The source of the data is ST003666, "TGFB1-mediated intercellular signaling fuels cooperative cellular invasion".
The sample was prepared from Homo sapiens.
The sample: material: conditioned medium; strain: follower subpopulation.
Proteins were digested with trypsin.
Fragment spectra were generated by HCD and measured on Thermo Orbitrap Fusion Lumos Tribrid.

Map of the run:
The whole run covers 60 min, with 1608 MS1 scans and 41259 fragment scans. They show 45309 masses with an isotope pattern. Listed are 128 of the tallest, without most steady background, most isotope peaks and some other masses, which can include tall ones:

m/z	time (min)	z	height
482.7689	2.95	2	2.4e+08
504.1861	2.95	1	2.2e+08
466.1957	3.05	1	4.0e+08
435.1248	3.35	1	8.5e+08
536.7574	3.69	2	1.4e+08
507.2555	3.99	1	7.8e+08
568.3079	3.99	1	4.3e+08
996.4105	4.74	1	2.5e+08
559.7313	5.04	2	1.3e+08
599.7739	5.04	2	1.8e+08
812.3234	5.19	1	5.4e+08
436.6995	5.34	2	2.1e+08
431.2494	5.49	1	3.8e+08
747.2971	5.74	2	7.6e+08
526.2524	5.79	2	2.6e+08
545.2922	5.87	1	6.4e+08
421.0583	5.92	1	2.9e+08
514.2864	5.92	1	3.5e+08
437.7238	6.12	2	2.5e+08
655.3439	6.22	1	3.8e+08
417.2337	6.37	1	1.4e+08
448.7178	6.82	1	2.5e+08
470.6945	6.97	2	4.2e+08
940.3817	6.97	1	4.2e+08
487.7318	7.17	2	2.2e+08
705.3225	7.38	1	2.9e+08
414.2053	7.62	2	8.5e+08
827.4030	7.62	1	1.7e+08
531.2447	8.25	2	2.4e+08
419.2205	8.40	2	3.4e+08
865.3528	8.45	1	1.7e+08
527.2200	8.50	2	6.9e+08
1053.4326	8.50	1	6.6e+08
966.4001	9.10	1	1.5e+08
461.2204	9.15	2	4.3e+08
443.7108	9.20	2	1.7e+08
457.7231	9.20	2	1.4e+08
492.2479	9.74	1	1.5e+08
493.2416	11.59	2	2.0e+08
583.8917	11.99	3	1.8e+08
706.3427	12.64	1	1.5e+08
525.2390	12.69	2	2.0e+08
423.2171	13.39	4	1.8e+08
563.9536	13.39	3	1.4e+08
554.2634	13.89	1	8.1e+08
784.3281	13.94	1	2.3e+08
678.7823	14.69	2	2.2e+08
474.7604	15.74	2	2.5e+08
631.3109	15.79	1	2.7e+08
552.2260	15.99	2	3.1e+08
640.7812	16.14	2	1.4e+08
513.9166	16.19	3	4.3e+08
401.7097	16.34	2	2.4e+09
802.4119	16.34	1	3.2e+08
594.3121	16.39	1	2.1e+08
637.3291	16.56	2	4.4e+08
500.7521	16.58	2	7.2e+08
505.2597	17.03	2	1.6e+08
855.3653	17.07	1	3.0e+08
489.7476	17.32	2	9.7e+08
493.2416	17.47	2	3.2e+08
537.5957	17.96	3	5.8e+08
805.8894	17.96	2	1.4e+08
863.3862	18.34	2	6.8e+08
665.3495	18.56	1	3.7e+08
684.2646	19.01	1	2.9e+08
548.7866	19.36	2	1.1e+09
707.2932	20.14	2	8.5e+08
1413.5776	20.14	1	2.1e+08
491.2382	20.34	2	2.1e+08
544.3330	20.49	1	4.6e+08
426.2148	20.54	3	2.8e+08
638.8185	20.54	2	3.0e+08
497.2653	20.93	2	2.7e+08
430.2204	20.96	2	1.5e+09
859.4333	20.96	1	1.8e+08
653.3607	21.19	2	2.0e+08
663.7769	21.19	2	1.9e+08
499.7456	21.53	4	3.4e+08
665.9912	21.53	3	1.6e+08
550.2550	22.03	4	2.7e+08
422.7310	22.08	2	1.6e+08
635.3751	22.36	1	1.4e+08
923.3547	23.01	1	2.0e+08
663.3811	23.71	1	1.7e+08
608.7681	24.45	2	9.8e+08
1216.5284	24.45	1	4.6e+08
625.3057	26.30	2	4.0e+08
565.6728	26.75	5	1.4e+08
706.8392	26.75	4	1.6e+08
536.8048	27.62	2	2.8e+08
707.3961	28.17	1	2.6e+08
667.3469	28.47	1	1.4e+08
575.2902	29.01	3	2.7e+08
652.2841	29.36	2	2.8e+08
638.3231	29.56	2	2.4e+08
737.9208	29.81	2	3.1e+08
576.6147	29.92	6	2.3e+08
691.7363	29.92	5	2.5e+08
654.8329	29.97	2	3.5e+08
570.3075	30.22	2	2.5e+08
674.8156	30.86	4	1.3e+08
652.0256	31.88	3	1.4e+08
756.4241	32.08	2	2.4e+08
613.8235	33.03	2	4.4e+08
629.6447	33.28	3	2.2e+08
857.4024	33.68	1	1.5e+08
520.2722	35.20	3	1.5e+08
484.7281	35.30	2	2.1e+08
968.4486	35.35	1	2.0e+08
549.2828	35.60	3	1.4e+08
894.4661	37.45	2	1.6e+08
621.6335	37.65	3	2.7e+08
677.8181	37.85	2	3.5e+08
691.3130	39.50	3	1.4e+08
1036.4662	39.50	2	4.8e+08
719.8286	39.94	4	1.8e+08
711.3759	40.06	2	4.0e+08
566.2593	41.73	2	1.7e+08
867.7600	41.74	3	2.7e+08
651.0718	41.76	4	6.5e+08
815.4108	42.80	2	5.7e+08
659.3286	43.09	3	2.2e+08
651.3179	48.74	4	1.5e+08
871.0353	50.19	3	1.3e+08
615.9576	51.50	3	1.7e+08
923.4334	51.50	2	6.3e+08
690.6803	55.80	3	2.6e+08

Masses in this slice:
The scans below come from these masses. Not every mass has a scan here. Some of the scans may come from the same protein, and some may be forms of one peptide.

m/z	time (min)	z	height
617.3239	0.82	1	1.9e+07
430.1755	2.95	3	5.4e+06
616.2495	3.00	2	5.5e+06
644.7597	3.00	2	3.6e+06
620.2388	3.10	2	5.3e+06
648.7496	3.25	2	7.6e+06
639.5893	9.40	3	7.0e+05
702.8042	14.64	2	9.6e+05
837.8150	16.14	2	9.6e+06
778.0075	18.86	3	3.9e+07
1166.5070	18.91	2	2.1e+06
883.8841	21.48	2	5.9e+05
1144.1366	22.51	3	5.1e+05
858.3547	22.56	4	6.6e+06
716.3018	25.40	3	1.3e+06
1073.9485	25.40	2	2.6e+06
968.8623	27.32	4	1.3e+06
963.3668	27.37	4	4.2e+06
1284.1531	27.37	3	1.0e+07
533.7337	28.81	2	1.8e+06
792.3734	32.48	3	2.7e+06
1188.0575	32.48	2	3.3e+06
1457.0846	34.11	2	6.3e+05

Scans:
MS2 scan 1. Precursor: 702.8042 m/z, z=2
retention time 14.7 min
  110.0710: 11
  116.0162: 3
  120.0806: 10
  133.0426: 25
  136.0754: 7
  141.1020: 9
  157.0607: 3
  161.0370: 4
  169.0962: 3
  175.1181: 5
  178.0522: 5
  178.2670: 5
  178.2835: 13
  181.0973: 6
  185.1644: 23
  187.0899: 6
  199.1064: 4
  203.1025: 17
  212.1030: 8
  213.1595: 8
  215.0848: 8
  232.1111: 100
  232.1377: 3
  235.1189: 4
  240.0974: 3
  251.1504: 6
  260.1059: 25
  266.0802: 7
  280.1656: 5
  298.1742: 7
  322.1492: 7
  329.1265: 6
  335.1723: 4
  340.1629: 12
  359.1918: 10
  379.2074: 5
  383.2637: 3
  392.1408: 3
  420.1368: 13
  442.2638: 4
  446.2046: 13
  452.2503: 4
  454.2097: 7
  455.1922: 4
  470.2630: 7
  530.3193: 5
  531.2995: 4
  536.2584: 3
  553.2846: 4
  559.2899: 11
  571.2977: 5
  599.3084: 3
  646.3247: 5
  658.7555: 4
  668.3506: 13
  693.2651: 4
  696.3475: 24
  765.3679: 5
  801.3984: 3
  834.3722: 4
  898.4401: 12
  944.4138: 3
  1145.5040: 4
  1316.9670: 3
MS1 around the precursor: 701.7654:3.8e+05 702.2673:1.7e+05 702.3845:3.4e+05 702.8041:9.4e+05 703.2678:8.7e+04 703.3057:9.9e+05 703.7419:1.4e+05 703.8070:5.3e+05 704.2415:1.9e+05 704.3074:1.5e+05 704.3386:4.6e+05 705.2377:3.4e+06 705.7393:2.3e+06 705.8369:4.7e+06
Leading candidate: C(cam)VC(cam)SPGYQLHPS (0.99)
Protein: Latent-transforming growth factor beta-binding protein 2 (LTBP2, Q14767)
Peak identities: 203.10 = y2, 340.16 = y3, 898.44 = y8, 1145.50 = y10, 260.11 = b2, 420.14 = b3, 322.15 = y3-H2O, 133.04 = a1, 232.11 = a2, 392.14 = a3, 235.12 = internal HP, 251.15 = internal LH, 379.21 = internal QLH, 446.20 = internal PGYQ, 559.29 = internal PGYQL, 696.35 = internal PGYQLH, 110.07 = imm H, 136.08 = imm Y

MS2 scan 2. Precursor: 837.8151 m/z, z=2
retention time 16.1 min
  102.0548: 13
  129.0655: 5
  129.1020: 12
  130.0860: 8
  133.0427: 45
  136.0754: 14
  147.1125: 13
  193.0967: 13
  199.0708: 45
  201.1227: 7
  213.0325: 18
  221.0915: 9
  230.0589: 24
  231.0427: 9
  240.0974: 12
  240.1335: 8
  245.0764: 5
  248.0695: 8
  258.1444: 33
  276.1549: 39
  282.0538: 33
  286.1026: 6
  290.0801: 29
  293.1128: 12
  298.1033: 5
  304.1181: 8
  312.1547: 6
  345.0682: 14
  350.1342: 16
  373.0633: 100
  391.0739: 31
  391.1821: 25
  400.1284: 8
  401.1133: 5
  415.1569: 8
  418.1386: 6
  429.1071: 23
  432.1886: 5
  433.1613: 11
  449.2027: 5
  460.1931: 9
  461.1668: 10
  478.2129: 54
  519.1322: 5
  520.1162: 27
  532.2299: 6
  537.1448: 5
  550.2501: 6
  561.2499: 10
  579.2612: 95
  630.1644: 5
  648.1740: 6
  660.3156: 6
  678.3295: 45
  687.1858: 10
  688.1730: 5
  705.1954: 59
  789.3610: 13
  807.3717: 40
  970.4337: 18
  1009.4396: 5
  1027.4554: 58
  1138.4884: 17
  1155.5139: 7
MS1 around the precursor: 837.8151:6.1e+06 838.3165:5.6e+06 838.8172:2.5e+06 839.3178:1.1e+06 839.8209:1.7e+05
Leading candidate: C(pyrocam)SC(cam)EQGYEVTSDEK (0.75)
Protein: Latent-transforming growth factor beta-binding protein 2 (LTBP2, Q14767), if the peptide is right
Peak identities: 147.11 = y1, 276.15 = y2, 391.18 = y3, 478.21 = y4, 579.26 = y5, 678.33 = y6, 807.37 = y7, 970.43 = y8, 1027.46 = y9, 1155.51 = y10, 231.04 = b2, 391.07 = b3, 520.12 = b4, 648.17 = b5, 705.20 = b6, 129.10 = y1-H2O, 130.09 = y1-NH3, 258.14 = y2-H2O, 561.25 = y5-H2O, 660.32 = y6-H2O, 789.36 = y7-H2O, 1009.44 = y9-H2O, 1138.49 = y10-NH3, 213.03 = b2-H2O, 373.06 = b3-H2O, 630.16 = b5-H2O, 687.19 = b6-H2O, 688.17 = b6-NH3, 193.10 = internal GY-CO, 201.12 = internal VT, 221.09 = internal GY, 230.06 = internal SC(cam)-H2O, 245.08 = internal DE, 248.07 = internal SC(cam), 290.08 = internal C(cam)E, 293.11 = internal YE, 350.13 = internal GYE, 400.13 = internal C(cam)EQ-H2O, 418.14 = internal C(cam)EQ, 449.20 = internal GYEV, 102.05 = imm E, 133.04 = imm C(cam), 136.08 = imm Y

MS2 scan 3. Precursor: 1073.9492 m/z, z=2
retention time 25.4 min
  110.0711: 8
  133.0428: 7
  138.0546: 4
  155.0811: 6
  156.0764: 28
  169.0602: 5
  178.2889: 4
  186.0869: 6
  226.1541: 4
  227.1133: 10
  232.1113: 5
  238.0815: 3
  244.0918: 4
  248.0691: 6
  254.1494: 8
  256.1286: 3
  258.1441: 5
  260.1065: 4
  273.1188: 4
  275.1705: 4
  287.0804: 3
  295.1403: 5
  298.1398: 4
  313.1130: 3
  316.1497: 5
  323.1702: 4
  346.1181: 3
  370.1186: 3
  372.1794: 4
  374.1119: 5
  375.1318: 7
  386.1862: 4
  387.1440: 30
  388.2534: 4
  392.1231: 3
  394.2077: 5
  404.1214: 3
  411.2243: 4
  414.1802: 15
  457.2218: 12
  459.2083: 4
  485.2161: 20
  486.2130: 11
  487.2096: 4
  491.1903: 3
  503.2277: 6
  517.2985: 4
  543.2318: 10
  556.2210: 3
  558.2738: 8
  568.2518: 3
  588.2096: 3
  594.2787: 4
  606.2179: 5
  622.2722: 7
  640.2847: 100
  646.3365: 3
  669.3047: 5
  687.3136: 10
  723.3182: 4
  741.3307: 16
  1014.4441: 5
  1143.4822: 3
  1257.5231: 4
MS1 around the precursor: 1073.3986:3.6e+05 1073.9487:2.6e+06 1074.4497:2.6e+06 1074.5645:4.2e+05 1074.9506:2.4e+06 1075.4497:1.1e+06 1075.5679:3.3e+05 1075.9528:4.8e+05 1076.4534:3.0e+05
Leading candidate: GQSGSC(cam)VDVNEC(cam)LTPGVC(cam)AH (0.99)
Protein: Latent-transforming growth factor beta-binding protein 2 (LTBP2, Q14767)
Peak identities: 156.08 = y1, 227.11 = y2, 387.14 = y3, 486.21 = y4, 543.23 = y5, 640.28 = y6, 741.33 = y7, 1014.44 = y9, 1143.48 = y10, 1257.52 = y11, 186.09 = b2, 273.12 = b3, 723.32 = y7-H2O, 169.06 = b2-NH3, 313.11 = b4-NH3, 155.08 = internal PG, 232.11 = internal C(cam)V-CO, 244.09 = internal NE, 248.07 = internal SC(cam), 254.15 = internal PGV, 256.13 = internal TPG, 260.11 = internal C(cam)V, 375.13 = internal C(cam)VD, 392.12 = internal SGSC(cam), 404.12 = internal NEC(cam), 414.18 = internal PGVC(cam), 485.22 = internal PGVC(cam)A, 110.07 = imm H, 133.04 = imm C(cam)

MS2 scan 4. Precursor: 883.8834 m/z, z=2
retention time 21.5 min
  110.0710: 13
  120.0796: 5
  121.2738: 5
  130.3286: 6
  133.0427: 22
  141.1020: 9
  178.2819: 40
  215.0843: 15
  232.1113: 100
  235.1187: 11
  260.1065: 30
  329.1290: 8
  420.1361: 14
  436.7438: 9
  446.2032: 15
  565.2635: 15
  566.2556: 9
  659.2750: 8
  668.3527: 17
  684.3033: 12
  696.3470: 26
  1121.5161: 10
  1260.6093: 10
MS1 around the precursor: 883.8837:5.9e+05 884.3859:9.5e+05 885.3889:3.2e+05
Against scan 1, this peptide measures about 362.16 Da heavier. Recurring here: scan 1's b2 and b3. Moved by the same mass: that scan's y2 to 565.26 (y5 here), y8 to 1260.61 (y11 here).
Leading candidate: C(cam)VC(cam)SPGYQLHPSQAY (0.90)
Protein: Latent-transforming growth factor beta-binding protein 2 (LTBP2, Q14767)
Peak identities: 565.26 = y5, 1260.61 = y11, 260.11 = b2, 420.14 = b3, 684.30 = y6-H2O, 133.04 = a1, 232.11 = a2, 235.12 = internal HP, 446.20 = internal PGYQ, 696.35 = internal PGYQLH, 110.07 = imm H

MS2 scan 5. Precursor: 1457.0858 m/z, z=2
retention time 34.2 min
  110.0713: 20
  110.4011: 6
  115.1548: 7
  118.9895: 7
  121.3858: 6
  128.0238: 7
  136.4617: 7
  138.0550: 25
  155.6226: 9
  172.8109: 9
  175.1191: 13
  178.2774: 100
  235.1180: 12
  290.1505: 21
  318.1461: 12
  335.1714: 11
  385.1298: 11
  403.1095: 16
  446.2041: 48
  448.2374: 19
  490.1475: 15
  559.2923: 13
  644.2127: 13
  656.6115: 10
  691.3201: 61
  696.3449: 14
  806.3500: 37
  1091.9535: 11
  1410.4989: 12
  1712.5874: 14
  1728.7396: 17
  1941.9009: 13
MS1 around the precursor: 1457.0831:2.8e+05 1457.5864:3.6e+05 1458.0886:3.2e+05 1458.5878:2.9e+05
Leading candidate: C(pyrocam)VC(cam)SPGYQLHPSQAYC(cam)TDDNEC(cam)LR (0.40)
Protein: Latent-transforming growth factor beta-binding protein 2 (LTBP2, Q14767), if the peptide is right
Peak identities: 175.12 = y1, 448.24 = y3, 691.32 = y5, 806.35 = y6, 403.11 = b3, 490.15 = b4, 644.21 = b6, 318.15 = internal PGY, 446.20 = internal PGYQ, 559.29 = internal PGYQL, 696.34 = internal PGYQLH, 110.07 = imm H

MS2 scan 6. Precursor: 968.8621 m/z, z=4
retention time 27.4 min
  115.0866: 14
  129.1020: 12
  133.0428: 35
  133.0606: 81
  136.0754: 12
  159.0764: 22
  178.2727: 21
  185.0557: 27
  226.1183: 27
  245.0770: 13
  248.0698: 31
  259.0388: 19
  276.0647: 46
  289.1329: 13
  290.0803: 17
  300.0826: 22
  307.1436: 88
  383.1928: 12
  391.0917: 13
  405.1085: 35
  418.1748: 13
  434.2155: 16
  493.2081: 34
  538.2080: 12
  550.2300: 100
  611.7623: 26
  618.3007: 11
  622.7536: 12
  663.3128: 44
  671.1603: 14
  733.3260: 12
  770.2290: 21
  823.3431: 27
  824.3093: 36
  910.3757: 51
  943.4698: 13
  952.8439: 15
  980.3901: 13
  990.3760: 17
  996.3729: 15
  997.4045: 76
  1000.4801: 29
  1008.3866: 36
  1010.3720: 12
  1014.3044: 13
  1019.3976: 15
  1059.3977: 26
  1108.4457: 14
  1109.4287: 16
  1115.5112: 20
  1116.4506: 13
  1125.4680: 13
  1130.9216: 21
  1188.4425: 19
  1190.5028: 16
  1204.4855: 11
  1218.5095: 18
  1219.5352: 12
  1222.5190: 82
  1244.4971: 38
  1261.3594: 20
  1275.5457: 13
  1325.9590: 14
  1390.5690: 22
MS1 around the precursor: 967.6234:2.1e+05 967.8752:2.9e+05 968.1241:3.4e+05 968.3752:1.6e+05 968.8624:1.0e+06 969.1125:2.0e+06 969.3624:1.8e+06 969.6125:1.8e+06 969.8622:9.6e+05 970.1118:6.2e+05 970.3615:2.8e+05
Leading candidate: DC(cam)DGGYRPSPLGDSC(cam)EDVDEC(cam)EDPQSSC(cam)LGGEC(cam)K plus a sodium ion in place of a proton (+21.982 Da), site not determined (0.90)
Protein: Latent-transforming growth factor beta-binding protein 2 (LTBP2, Q14767)
Peak identities: 307.14 = y2, 493.21 = y4, 550.23 = y5, 663.31 = y6, 823.34 = y7, 910.38 = y8, 997.40 = y9, 1125.47 = y10, 1222.52 = y11, 611.76 = y11++, 996.37 = y17++, 276.06 = b2, 391.09 = b3, 1008.39 = b9, 1218.51 = b11, 1275.55 = b12, 1390.57 = b13, 1325.96 = b23++, 129.10 = y1-H2O, 289.13 = y2-H2O, 418.17 = y3-H2O, 980.39 = y9-NH3, 1108.45 = y10-NH3, 990.38 = b9-H2O, 248.07 = a2, 226.12 = internal PQ, 245.08 = internal ED, 290.08 = internal C(cam)E, 383.19 = internal PLGD, 405.11 = internal C(cam)ED, 434.22 = internal GGYR, 133.04 = imm C(cam), 136.08 = imm Y

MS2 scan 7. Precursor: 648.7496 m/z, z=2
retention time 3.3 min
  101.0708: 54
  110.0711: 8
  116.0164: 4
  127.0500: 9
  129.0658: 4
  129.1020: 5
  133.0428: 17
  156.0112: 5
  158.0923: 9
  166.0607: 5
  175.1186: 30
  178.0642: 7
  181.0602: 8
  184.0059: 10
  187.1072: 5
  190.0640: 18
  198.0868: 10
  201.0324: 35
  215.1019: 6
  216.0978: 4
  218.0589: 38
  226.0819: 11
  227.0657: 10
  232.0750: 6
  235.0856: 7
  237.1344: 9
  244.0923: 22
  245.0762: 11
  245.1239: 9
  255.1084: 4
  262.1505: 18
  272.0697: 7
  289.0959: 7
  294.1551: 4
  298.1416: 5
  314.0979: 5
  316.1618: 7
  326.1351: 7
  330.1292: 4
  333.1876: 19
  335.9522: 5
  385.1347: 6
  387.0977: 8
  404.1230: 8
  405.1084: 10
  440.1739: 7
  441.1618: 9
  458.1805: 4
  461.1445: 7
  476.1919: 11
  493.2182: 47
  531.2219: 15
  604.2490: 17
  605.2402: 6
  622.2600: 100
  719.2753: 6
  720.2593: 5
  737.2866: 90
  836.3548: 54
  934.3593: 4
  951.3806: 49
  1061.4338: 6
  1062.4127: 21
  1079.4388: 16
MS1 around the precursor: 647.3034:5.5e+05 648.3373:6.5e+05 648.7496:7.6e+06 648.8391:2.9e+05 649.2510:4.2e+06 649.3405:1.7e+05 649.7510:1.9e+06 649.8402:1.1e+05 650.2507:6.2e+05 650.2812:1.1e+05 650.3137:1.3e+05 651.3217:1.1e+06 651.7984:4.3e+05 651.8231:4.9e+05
Leading candidate: GC(cam)QDVDEC(cam)ASR (0.99)
Protein: Latent-transforming growth factor beta-binding protein 2 (LTBP2, Q14767)
Peak identities: 175.12 = y1, 262.15 = y2, 333.19 = y3, 493.22 = y4, 622.26 = y5, 737.29 = y6, 836.35 = y7, 951.38 = y8, 476.19 = y8++, 1079.44 = y9, 218.06 = b2, 461.14 = b4, 158.09 = y1-NH3, 245.12 = y2-NH3, 316.16 = y3-NH3, 604.25 = y5-H2O, 719.28 = y6-H2O, 720.26 = y6-NH3, 934.36 = y8-NH3, 1061.43 = y9-H2O, 1062.41 = y9-NH3, 531.22 = y9-H2O++, 190.06 = a2, 187.11 = internal DV-CO, 215.10 = internal DV, 216.10 = internal QD-CO, 227.07 = internal DE-H2O, 232.08 = internal C(cam)A, 244.09 = internal QD, 245.08 = internal DE, 289.10 = internal C(cam)Q, 330.13 = internal DVD, 387.10 = internal DEC(cam)-H2O, 404.12 = internal C(cam)QD, 405.11 = internal DEC(cam), 101.07 = imm Q, 133.04 = imm C(cam)

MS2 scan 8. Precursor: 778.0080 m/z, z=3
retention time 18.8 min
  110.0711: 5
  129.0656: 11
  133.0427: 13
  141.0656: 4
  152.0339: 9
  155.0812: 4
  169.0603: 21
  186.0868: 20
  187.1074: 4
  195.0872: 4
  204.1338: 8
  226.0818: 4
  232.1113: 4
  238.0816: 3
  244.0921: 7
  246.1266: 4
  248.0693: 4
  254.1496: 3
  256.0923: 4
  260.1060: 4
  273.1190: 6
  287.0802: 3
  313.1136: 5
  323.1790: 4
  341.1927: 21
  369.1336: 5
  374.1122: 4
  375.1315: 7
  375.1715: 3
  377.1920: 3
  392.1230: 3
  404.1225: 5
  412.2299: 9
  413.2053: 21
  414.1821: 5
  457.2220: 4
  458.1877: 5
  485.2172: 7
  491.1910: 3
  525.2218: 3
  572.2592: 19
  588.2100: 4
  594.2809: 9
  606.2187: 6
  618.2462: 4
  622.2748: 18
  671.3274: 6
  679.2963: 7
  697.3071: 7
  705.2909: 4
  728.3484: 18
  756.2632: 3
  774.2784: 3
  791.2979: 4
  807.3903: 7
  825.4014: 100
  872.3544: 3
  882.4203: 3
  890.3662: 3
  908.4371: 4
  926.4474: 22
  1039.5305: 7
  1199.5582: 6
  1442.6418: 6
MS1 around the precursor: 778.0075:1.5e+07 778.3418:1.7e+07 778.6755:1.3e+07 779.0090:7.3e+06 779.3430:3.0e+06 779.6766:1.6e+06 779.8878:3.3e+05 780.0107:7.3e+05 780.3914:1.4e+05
Against scan 3, this peptide measures about 185.12 Da heavier. Recurring here: scan 3's b2 and b3. Moved by the same mass: scan 3's y1 to 341.19 (y3 here), y2 to 412.23 (y4 here), y3 to 572.26 (y5 here), y4 to 671.33 (y6 here), y5 to 728.35 (y7 here).
Leading candidate: GQSGSC(cam)VDVNEC(cam)LTPGVC(cam)AHGK (0.99)
Protein: Latent-transforming growth factor beta-binding protein 2 (LTBP2, Q14767)
Peak identities: 204.13 = y2, 341.19 = y3, 412.23 = y4, 572.26 = y5, 671.33 = y6, 728.35 = y7, 825.40 = y8, 413.21 = y8++, 926.45 = y9, 1039.53 = y10, 1199.56 = y11, 1442.64 = y13, 186.09 = b2, 273.12 = b3, 791.30 = b8, 890.37 = b9, 187.11 = y2-NH3, 323.18 = y3-H2O, 908.44 = y9-H2O, 169.06 = b2-NH3, 256.09 = b3-NH3, 313.11 = b4-NH3, 872.35 = b9-H2O, 155.08 = internal PG, 195.09 = internal HG, 226.08 = internal NE-H2O, 232.11 = internal C(cam)V-CO, 244.09 = internal NE, 248.07 = internal SC(cam), 254.15 = internal PGV, 260.11 = internal C(cam)V, 369.13 = internal C(cam)AH, 375.13 = internal C(cam)VD, 375.17 = internal C(cam)LT, 392.12 = internal SGSC(cam), 404.12 = internal NEC(cam), 414.18 = internal PGVC(cam), 458.19 = internal DVNE, 485.22 = internal PGVC(cam)A, 622.27 = internal PGVC(cam)AH, 110.07 = imm H, 133.04 = imm C(cam)

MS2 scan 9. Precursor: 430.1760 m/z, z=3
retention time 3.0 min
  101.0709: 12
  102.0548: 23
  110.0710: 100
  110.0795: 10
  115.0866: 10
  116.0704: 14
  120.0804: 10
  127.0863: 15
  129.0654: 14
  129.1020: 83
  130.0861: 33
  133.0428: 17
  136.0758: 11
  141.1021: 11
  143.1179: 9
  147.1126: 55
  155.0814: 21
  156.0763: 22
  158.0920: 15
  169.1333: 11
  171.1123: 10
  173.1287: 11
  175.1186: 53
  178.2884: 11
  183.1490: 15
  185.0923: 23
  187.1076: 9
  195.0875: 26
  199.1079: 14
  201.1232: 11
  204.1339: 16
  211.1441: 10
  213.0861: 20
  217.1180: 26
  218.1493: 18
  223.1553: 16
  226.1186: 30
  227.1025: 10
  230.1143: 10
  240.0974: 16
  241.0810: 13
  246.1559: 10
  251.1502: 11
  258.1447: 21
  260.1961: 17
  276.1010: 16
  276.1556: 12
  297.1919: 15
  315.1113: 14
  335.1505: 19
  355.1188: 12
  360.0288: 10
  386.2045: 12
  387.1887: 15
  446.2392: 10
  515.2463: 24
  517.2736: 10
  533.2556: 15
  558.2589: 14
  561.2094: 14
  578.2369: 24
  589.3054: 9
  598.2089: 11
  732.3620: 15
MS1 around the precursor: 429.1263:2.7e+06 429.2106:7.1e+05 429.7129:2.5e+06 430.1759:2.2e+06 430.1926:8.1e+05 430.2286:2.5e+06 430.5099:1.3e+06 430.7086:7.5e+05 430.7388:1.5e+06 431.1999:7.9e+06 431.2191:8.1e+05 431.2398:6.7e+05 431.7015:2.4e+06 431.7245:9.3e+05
Leading candidate: GHC(cam)QDINEC(cam)R (0.99)
Protein: Latent-transforming growth factor beta-binding protein 2 (LTBP2, Q14767)
Peak identities: 175.12 = y1, 335.15 = y2, 578.24 = y4, 195.09 = b2, 355.12 = b3, 598.21 = b5, 158.09 = y1-NH3, 561.21 = y4-NH3, 101.07 = imm Q, 102.05 = imm E, 110.07 = imm H, 133.04 = imm C(cam)

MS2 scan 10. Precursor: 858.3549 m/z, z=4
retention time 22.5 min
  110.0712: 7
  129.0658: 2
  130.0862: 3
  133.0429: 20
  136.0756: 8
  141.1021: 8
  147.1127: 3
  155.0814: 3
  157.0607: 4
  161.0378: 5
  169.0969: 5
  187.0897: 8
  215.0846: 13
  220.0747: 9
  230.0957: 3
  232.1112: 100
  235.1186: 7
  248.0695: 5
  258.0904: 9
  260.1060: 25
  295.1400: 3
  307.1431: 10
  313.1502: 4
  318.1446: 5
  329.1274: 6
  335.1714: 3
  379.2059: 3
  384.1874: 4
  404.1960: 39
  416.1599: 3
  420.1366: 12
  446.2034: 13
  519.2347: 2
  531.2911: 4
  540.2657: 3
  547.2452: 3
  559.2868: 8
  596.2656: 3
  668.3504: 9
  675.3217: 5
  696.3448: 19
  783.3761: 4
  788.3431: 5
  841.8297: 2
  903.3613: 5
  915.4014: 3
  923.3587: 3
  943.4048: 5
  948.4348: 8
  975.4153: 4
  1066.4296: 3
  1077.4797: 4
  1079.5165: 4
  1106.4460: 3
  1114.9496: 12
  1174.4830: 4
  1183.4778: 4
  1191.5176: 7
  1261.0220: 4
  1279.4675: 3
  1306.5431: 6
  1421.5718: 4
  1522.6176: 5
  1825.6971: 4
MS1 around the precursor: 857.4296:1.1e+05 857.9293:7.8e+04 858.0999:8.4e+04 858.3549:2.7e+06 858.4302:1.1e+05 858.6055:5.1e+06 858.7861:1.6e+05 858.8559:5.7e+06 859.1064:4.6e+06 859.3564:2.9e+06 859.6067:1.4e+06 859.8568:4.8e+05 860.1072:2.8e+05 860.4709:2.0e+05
Leading candidate: C(cam)VC(cam)SPGYQLHPSQAYC(cam)TDDNEC(cam)LRDPC(cam)K (0.99)
Protein: Latent-transforming growth factor beta-binding protein 2 (LTBP2, Q14767)
Peak identities: 147.11 = y1, 307.14 = y2, 404.20 = y3, 675.32 = y5, 948.43 = y7, 1077.48 = y8, 1191.52 = y9, 596.27 = y9++, 1306.54 = y10, 1421.57 = y11, 1522.62 = y12, 841.83 = y13++, 923.36 = y14++, 1066.43 = y17++, 1114.95 = y18++, 1183.48 = y19++, 975.42 = y24+++, 260.11 = b2, 420.14 = b3, 130.09 = y1-NH3, 1174.48 = y9-NH3, 1106.45 = y18-NH3++, 133.04 = a1, 232.11 = a2, 155.08 = internal PG, 220.07 = internal C(cam)S-CO, 230.10 = internal PC(cam)-CO, 235.12 = internal HP, 248.07 = internal C(cam)S, 258.09 = internal PC(cam), 295.14 = internal PSQ-H2O, 313.15 = internal PSQ, 318.14 = internal PGY, 379.21 = internal QLH, 384.19 = internal PSQA, 446.20 = internal PGYQ, 559.29 = internal PGYQL, 696.34 = internal PGYQLH, 110.07 = imm H, 136.08 = imm Y

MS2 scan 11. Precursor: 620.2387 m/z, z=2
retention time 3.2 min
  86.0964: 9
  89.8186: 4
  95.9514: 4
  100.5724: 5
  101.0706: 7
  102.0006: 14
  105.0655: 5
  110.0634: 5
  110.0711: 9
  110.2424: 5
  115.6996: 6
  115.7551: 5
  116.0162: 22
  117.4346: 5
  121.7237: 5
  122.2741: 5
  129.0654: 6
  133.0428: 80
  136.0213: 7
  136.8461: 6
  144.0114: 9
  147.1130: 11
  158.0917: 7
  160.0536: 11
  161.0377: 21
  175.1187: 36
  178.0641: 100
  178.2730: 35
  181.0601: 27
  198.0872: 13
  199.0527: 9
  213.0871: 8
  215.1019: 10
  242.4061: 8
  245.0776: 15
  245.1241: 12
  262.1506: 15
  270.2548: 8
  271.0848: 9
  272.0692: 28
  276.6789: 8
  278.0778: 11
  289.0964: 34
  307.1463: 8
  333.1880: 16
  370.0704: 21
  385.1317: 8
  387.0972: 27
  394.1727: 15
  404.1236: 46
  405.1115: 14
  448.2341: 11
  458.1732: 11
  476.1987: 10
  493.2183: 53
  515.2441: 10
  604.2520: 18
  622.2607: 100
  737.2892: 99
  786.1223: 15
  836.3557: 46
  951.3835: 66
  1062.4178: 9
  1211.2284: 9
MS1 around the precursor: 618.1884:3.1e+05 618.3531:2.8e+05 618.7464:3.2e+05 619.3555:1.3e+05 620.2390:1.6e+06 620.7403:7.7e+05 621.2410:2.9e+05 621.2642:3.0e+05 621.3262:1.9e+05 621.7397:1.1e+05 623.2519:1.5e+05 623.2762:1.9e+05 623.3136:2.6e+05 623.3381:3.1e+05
Compared with scan 7, this peptide measures about 57.02 Da lighter. The peaks in common include scan 7's y2, y3, y4, y5, y6, y7, y8 and y8++. Shifted by that mass: scan 7's b4 to 404.12 (b3 here).
Leading candidate: C(cam)QDVDEC(cam)ASR (0.99)
Protein: Latent-transforming growth factor beta-binding protein 2 (LTBP2, Q14767)
Peak identities: 175.12 = y1, 262.15 = y2, 333.19 = y3, 493.22 = y4, 622.26 = y5, 737.29 = y6, 836.36 = y7, 951.38 = y8, 476.20 = y8++, 289.10 = b2, 404.12 = b3, 158.09 = y1-NH3, 245.12 = y2-NH3, 604.25 = y5-H2O, 1062.42 = y9-NH3, 271.08 = b2-H2O, 272.07 = b2-NH3, 387.10 = b3-NH3, 133.04 = a1, 215.10 = internal DV, 245.08 = internal DE, 101.07 = imm Q

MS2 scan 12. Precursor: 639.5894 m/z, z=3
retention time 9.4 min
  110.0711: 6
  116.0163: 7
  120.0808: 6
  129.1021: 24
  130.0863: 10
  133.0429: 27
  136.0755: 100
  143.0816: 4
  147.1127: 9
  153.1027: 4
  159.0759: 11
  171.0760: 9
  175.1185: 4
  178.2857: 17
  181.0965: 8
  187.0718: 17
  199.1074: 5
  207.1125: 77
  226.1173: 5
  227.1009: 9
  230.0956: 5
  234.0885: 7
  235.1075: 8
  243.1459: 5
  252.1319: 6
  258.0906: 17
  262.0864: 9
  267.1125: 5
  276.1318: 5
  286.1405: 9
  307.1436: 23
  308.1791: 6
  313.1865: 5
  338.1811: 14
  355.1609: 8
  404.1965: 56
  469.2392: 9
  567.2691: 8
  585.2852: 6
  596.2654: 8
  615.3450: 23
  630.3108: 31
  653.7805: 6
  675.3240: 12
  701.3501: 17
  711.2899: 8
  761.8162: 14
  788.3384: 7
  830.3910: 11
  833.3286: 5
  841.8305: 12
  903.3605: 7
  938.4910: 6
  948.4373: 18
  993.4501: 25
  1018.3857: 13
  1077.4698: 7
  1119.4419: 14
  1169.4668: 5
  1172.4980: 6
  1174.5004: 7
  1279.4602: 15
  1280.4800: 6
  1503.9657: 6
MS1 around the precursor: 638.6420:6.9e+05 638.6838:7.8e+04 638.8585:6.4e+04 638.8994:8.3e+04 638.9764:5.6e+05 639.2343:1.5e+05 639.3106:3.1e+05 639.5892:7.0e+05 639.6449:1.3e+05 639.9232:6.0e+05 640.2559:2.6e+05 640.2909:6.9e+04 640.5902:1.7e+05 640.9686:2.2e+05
Against scan 10, the neutral mass is about 1513.64 Da lighter. Shared peaks include that scan's y1, y2, y3, y5, y7, y9++ and y13++.
Leading candidate: AYC(cam)TDDNEC(cam)LRDPC(cam)K (0.99)
Protein: Latent-transforming growth factor beta-binding protein 2 (LTBP2, Q14767)
Peak identities: 147.11 = y1, 307.14 = y2, 404.20 = y3, 675.32 = y5, 948.44 = y7, 596.27 = y9++, 653.78 = y10++, 711.29 = y11++, 761.82 = y12++, 841.83 = y13++, 235.11 = b2, 129.10 = y1-H2O, 130.09 = y1-NH3, 1174.50 = y9-NH3, 207.11 = a2, 230.10 = internal PC(cam)-CO, 234.09 = internal C(cam)T-CO, 258.09 = internal PC(cam), 262.09 = internal C(cam)T, 133.04 = imm C(cam), 136.08 = imm Y

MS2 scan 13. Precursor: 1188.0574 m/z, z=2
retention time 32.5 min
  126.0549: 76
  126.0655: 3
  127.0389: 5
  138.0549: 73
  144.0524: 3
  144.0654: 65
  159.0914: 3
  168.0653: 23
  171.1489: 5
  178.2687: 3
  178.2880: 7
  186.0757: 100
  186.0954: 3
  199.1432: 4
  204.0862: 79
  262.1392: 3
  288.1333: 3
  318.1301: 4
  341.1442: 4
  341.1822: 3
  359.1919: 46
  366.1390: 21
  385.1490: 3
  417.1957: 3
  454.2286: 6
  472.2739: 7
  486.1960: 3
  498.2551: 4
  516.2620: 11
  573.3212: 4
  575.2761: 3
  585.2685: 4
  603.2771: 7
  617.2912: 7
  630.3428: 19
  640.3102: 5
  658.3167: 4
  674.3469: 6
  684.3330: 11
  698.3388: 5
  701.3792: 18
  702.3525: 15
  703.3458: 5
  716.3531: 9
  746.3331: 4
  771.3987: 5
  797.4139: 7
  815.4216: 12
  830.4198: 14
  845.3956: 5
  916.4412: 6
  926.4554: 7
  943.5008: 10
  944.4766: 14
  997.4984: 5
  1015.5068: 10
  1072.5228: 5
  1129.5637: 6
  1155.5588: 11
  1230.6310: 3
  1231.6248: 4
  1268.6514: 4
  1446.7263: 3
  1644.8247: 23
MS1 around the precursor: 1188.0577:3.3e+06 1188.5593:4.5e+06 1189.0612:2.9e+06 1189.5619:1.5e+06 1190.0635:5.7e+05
Leading candidate: VVTDTWLEAGTIPDK with O-linked sugar of composition HexNAc2Hex2 (+730.264 Da) (unlocalised) (0.90)
Protein: Latent-transforming growth factor beta-binding protein 2 (LTBP2, Q14767)
Peak identities: 262.14 = y2, 359.19 = y3, 472.27 = y4, 573.32 = y5, 630.34 = y6, 701.38 = y7, 830.42 = y8, 943.50 = y9, 1230.63 = y11, 1446.73 = y13, 199.14 = b2, 516.26 = b5, 702.35 = b6, 815.42 = b7, 944.48 = b8, 1015.51 = b9, 1072.52 = b10, 341.18 = y3-H2O, 498.26 = b5-H2O, 684.33 = b6-H2O, 797.41 = b7-H2O, 926.46 = b8-H2O, 997.50 = b9-H2O, 1155.56 = b11-H2O, 1268.65 = b12-H2O, 171.15 = a2, 674.35 = a6, 138.05 = ox HexNAc fragment, 144.07 = ox HexNAc fragment, 168.07 = ox HexNAc-2H2O, 186.08 = ox HexNAc-H2O, 204.09 = ox HexNAc, 366.14 = ox HexHexNAc, 1644.82 = Y0, 288.13 = internal TW, 318.13 = internal TDT, 417.20 = internal VTDT, 159.09 = imm W, 1231.62 = y11 13C

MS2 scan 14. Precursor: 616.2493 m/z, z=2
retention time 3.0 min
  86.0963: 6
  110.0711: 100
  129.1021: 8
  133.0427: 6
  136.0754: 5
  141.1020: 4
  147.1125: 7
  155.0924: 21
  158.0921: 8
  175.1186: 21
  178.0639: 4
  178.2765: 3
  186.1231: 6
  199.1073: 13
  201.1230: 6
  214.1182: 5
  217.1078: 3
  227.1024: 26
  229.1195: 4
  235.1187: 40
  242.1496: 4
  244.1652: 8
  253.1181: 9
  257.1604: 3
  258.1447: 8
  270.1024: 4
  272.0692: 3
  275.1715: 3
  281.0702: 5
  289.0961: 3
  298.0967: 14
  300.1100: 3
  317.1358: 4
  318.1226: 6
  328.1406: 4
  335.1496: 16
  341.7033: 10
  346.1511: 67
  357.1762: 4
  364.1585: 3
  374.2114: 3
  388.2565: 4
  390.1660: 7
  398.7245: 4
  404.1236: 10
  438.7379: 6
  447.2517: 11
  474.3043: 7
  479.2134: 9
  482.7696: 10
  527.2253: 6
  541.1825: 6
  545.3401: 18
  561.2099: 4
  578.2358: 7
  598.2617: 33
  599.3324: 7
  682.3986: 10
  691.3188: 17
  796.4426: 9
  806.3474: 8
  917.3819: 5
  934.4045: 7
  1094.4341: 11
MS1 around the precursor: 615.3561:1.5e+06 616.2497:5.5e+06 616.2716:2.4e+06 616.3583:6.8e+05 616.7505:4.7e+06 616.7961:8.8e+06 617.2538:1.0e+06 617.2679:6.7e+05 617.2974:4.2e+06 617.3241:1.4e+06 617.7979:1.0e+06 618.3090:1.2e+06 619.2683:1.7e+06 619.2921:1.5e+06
Against scan 9, the neutral mass is about 57.02 Da lighter. The peaks in common include that scan's y1, y2 and y4. Shifted by that mass: that scan's b3 to 298.10 (b2 here), b5 to 541.18 (b4 here).
Leading candidate: HC(cam)QDINEC(cam)R (0.99)
Protein: Latent-transforming growth factor beta-binding protein 2 (LTBP2, Q14767)
Peak identities: 175.12 = y1, 335.15 = y2, 578.24 = y4, 691.32 = y5, 806.35 = y6, 934.40 = y7, 1094.43 = y8, 298.10 = b2, 541.18 = b4, 158.09 = y1-NH3, 318.12 = y2-NH3, 561.21 = y4-NH3, 917.38 = y7-NH3, 270.10 = a2, 357.18 = internal QDI, 404.12 = internal C(cam)QD, 86.10 = imm L/I, 110.07 = imm H, 133.04 = imm C(cam)

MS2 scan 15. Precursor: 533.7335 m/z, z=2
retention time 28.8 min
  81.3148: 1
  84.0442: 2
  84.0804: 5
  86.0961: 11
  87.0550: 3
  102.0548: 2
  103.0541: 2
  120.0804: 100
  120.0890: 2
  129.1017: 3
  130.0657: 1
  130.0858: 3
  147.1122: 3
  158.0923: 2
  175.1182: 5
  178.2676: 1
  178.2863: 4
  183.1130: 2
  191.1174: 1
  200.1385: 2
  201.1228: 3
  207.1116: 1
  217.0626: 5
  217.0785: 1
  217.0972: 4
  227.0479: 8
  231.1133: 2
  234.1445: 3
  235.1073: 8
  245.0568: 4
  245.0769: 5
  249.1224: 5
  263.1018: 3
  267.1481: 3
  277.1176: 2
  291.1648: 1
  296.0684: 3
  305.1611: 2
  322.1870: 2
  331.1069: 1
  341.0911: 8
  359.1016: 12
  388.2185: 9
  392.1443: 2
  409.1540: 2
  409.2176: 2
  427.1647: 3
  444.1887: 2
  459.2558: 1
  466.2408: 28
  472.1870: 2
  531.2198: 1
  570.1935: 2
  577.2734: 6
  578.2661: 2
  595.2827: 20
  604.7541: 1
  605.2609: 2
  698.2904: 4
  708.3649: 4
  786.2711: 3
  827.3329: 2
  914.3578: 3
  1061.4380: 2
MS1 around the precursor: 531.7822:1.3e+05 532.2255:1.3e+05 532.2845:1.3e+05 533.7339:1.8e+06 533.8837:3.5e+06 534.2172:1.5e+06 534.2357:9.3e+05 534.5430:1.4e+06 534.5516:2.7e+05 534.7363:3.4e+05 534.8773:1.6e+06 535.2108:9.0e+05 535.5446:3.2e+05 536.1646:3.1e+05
Leading candidate: C(pyrocam)TNLEGSFR (0.75)
Protein: Latent-transforming growth factor beta-binding protein 2 (LTBP2, Q14767), if the peptide is right
Peak identities: 175.12 = y1, 322.19 = y2, 409.22 = y3, 466.24 = y4, 595.28 = y5, 708.36 = y6, 245.06 = b2, 359.10 = b3, 472.19 = b4, 158.09 = y1-NH3, 305.16 = y2-NH3, 577.27 = y5-H2O, 227.05 = b2-H2O, 341.09 = b3-H2O, 217.06 = a2, 331.11 = a3, 444.19 = a4, 207.11 = internal SF-CO, 217.10 = internal SF-H2O, 235.11 = internal SF, 84.04 = imm E-H2O, 86.10 = imm L/I, 87.06 = imm N, 102.05 = imm E, 120.08 = imm F

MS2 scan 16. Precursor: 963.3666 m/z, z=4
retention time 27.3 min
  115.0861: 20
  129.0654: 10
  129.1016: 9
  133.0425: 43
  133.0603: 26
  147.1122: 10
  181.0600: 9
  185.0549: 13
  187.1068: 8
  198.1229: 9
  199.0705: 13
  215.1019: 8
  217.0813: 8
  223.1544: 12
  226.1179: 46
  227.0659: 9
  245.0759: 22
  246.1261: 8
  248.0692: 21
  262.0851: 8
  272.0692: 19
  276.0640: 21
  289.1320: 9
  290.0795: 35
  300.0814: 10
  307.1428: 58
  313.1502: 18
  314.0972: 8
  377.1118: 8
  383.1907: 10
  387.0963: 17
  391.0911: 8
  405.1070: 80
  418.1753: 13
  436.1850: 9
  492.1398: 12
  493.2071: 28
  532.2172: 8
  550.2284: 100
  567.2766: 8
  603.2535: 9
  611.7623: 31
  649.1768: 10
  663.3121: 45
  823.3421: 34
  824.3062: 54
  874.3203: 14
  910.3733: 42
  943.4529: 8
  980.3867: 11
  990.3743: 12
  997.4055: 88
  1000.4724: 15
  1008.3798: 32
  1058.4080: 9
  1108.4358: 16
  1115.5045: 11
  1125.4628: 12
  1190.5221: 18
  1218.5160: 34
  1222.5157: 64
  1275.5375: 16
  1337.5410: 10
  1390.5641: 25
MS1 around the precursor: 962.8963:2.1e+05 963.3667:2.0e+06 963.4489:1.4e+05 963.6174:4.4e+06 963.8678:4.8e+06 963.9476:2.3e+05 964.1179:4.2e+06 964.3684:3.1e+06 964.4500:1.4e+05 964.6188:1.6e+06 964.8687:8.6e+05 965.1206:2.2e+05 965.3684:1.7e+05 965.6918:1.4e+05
Compared with scan 6, this peptide measures about 21.98 Da lighter. The peaks in common include that scan's y5, y6, y7, y8, y9, y10, y11 and y11++.
Leading candidate: DC(cam)DGGYRPSPLGDSC(cam)EDVDEC(cam)EDPQSSC(cam)LGGEC(cam)K (0.99)
Protein: Latent-transforming growth factor beta-binding protein 2 (LTBP2, Q14767)
Peak identities: 147.11 = y1, 307.14 = y2, 436.19 = y3, 493.21 = y4, 550.23 = y5, 663.31 = y6, 823.34 = y7, 910.37 = y8, 997.41 = y9, 1125.46 = y10, 1222.52 = y11, 611.76 = y11++, 1337.54 = y12, 276.06 = b2, 391.09 = b3, 1008.38 = b9, 1218.52 = b11, 1275.54 = b12, 1390.56 = b13, 129.10 = y1-H2O, 289.13 = y2-H2O, 418.18 = y3-H2O, 532.22 = y5-H2O, 980.39 = y9-NH3, 1108.44 = y10-NH3, 603.25 = y11-NH3++, 990.37 = b9-H2O, 248.07 = a2, 1190.52 = a11, 187.11 = internal DV-CO, 198.12 = internal PQ-CO, 215.10 = internal DV, 217.08 = internal ED-CO, 226.12 = internal PQ, 227.07 = internal ED-H2O, 245.08 = internal ED, 262.09 = internal C(cam)E-CO, 272.07 = internal C(cam)E-H2O, 290.08 = internal C(cam)E, 313.15 = internal PQS, 377.11 = internal SC(cam)E, 383.19 = internal PLGD, 387.10 = internal C(cam)ED-H2O, 405.11 = internal C(cam)ED, 492.14 = internal DSC(cam)E, 567.28 = internal PSPLGD, 133.04 = imm C(cam)

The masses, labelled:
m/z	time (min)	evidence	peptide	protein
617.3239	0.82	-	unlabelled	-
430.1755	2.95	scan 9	GHC(cam)QDINEC(cam)R	LTBP2
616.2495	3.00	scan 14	HC(cam)QDINEC(cam)R	LTBP2
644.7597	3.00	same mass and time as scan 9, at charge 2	GHC(cam)QDINEC(cam)R	LTBP2
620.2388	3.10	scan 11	C(cam)QDVDEC(cam)ASR	LTBP2
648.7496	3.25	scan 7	GC(cam)QDVDEC(cam)ASR	LTBP2
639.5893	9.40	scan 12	AYC(cam)TDDNEC(cam)LRDPC(cam)K	LTBP2
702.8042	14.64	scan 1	C(cam)VC(cam)SPGYQLHPS	LTBP2
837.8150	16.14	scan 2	C(pyrocam)SC(cam)EQGYEVTSDEK (uncertain)	LTBP2, if the peptide is right
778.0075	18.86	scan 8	GQSGSC(cam)VDVNEC(cam)LTPGVC(cam)AHGK	LTBP2
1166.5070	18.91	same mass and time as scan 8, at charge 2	GQSGSC(cam)VDVNEC(cam)LTPGVC(cam)AHGK	LTBP2
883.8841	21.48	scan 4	C(cam)VC(cam)SPGYQLHPSQAY	LTBP2
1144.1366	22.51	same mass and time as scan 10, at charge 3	C(cam)VC(cam)SPGYQLHPSQAYC(cam)TDDNEC(cam)LRDPC(cam)K	LTBP2
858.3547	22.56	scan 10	C(cam)VC(cam)SPGYQLHPSQAYC(cam)TDDNEC(cam)LRDPC(cam)K	LTBP2
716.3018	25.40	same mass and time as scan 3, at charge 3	GQSGSC(cam)VDVNEC(cam)LTPGVC(cam)AH	LTBP2
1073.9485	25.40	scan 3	GQSGSC(cam)VDVNEC(cam)LTPGVC(cam)AH	LTBP2
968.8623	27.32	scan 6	DC(cam)DGGYRPSPLGDSC(cam)EDVDEC(cam)EDPQSSC(cam)LGGEC(cam)K + a sodium ion in place of a proton (+21.982 Da) (site open)	LTBP2
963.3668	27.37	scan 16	DC(cam)DGGYRPSPLGDSC(cam)EDVDEC(cam)EDPQSSC(cam)LGGEC(cam)K	LTBP2
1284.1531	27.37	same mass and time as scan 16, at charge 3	DC(cam)DGGYRPSPLGDSC(cam)EDVDEC(cam)EDPQSSC(cam)LGGEC(cam)K	LTBP2
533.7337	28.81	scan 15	C(pyrocam)TNLEGSFR (uncertain)	LTBP2, if the peptide is right
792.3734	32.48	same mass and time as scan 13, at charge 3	VVTDTWLEAGTIPDK + O-linked sugar of composition HexNAc2Hex2 (+730.264 Da) (site open)	LTBP2
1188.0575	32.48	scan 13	VVTDTWLEAGTIPDK + O-linked sugar of composition HexNAc2Hex2 (+730.264 Da) (site open)	LTBP2
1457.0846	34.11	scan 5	C(pyrocam)VC(cam)SPGYQLHPSQAYC(cam)TDDNEC(cam)LR (only a guess)	LTBP2, if the peptide is right

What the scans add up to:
- Scans 1, 3, 4, 6, 7, 8, 9, 10, 11, 12, 13, 14 and 16: 12 peptides of Latent-transforming growth factor beta-binding protein 2 (LTBP2, Q14767). These scans cover residues 775-789, 870-897, 966-975, 1003-1024, 1048-1058 and 1119-1152 of its 1821 residues. Scans 2, 5 and 15 may belong here too.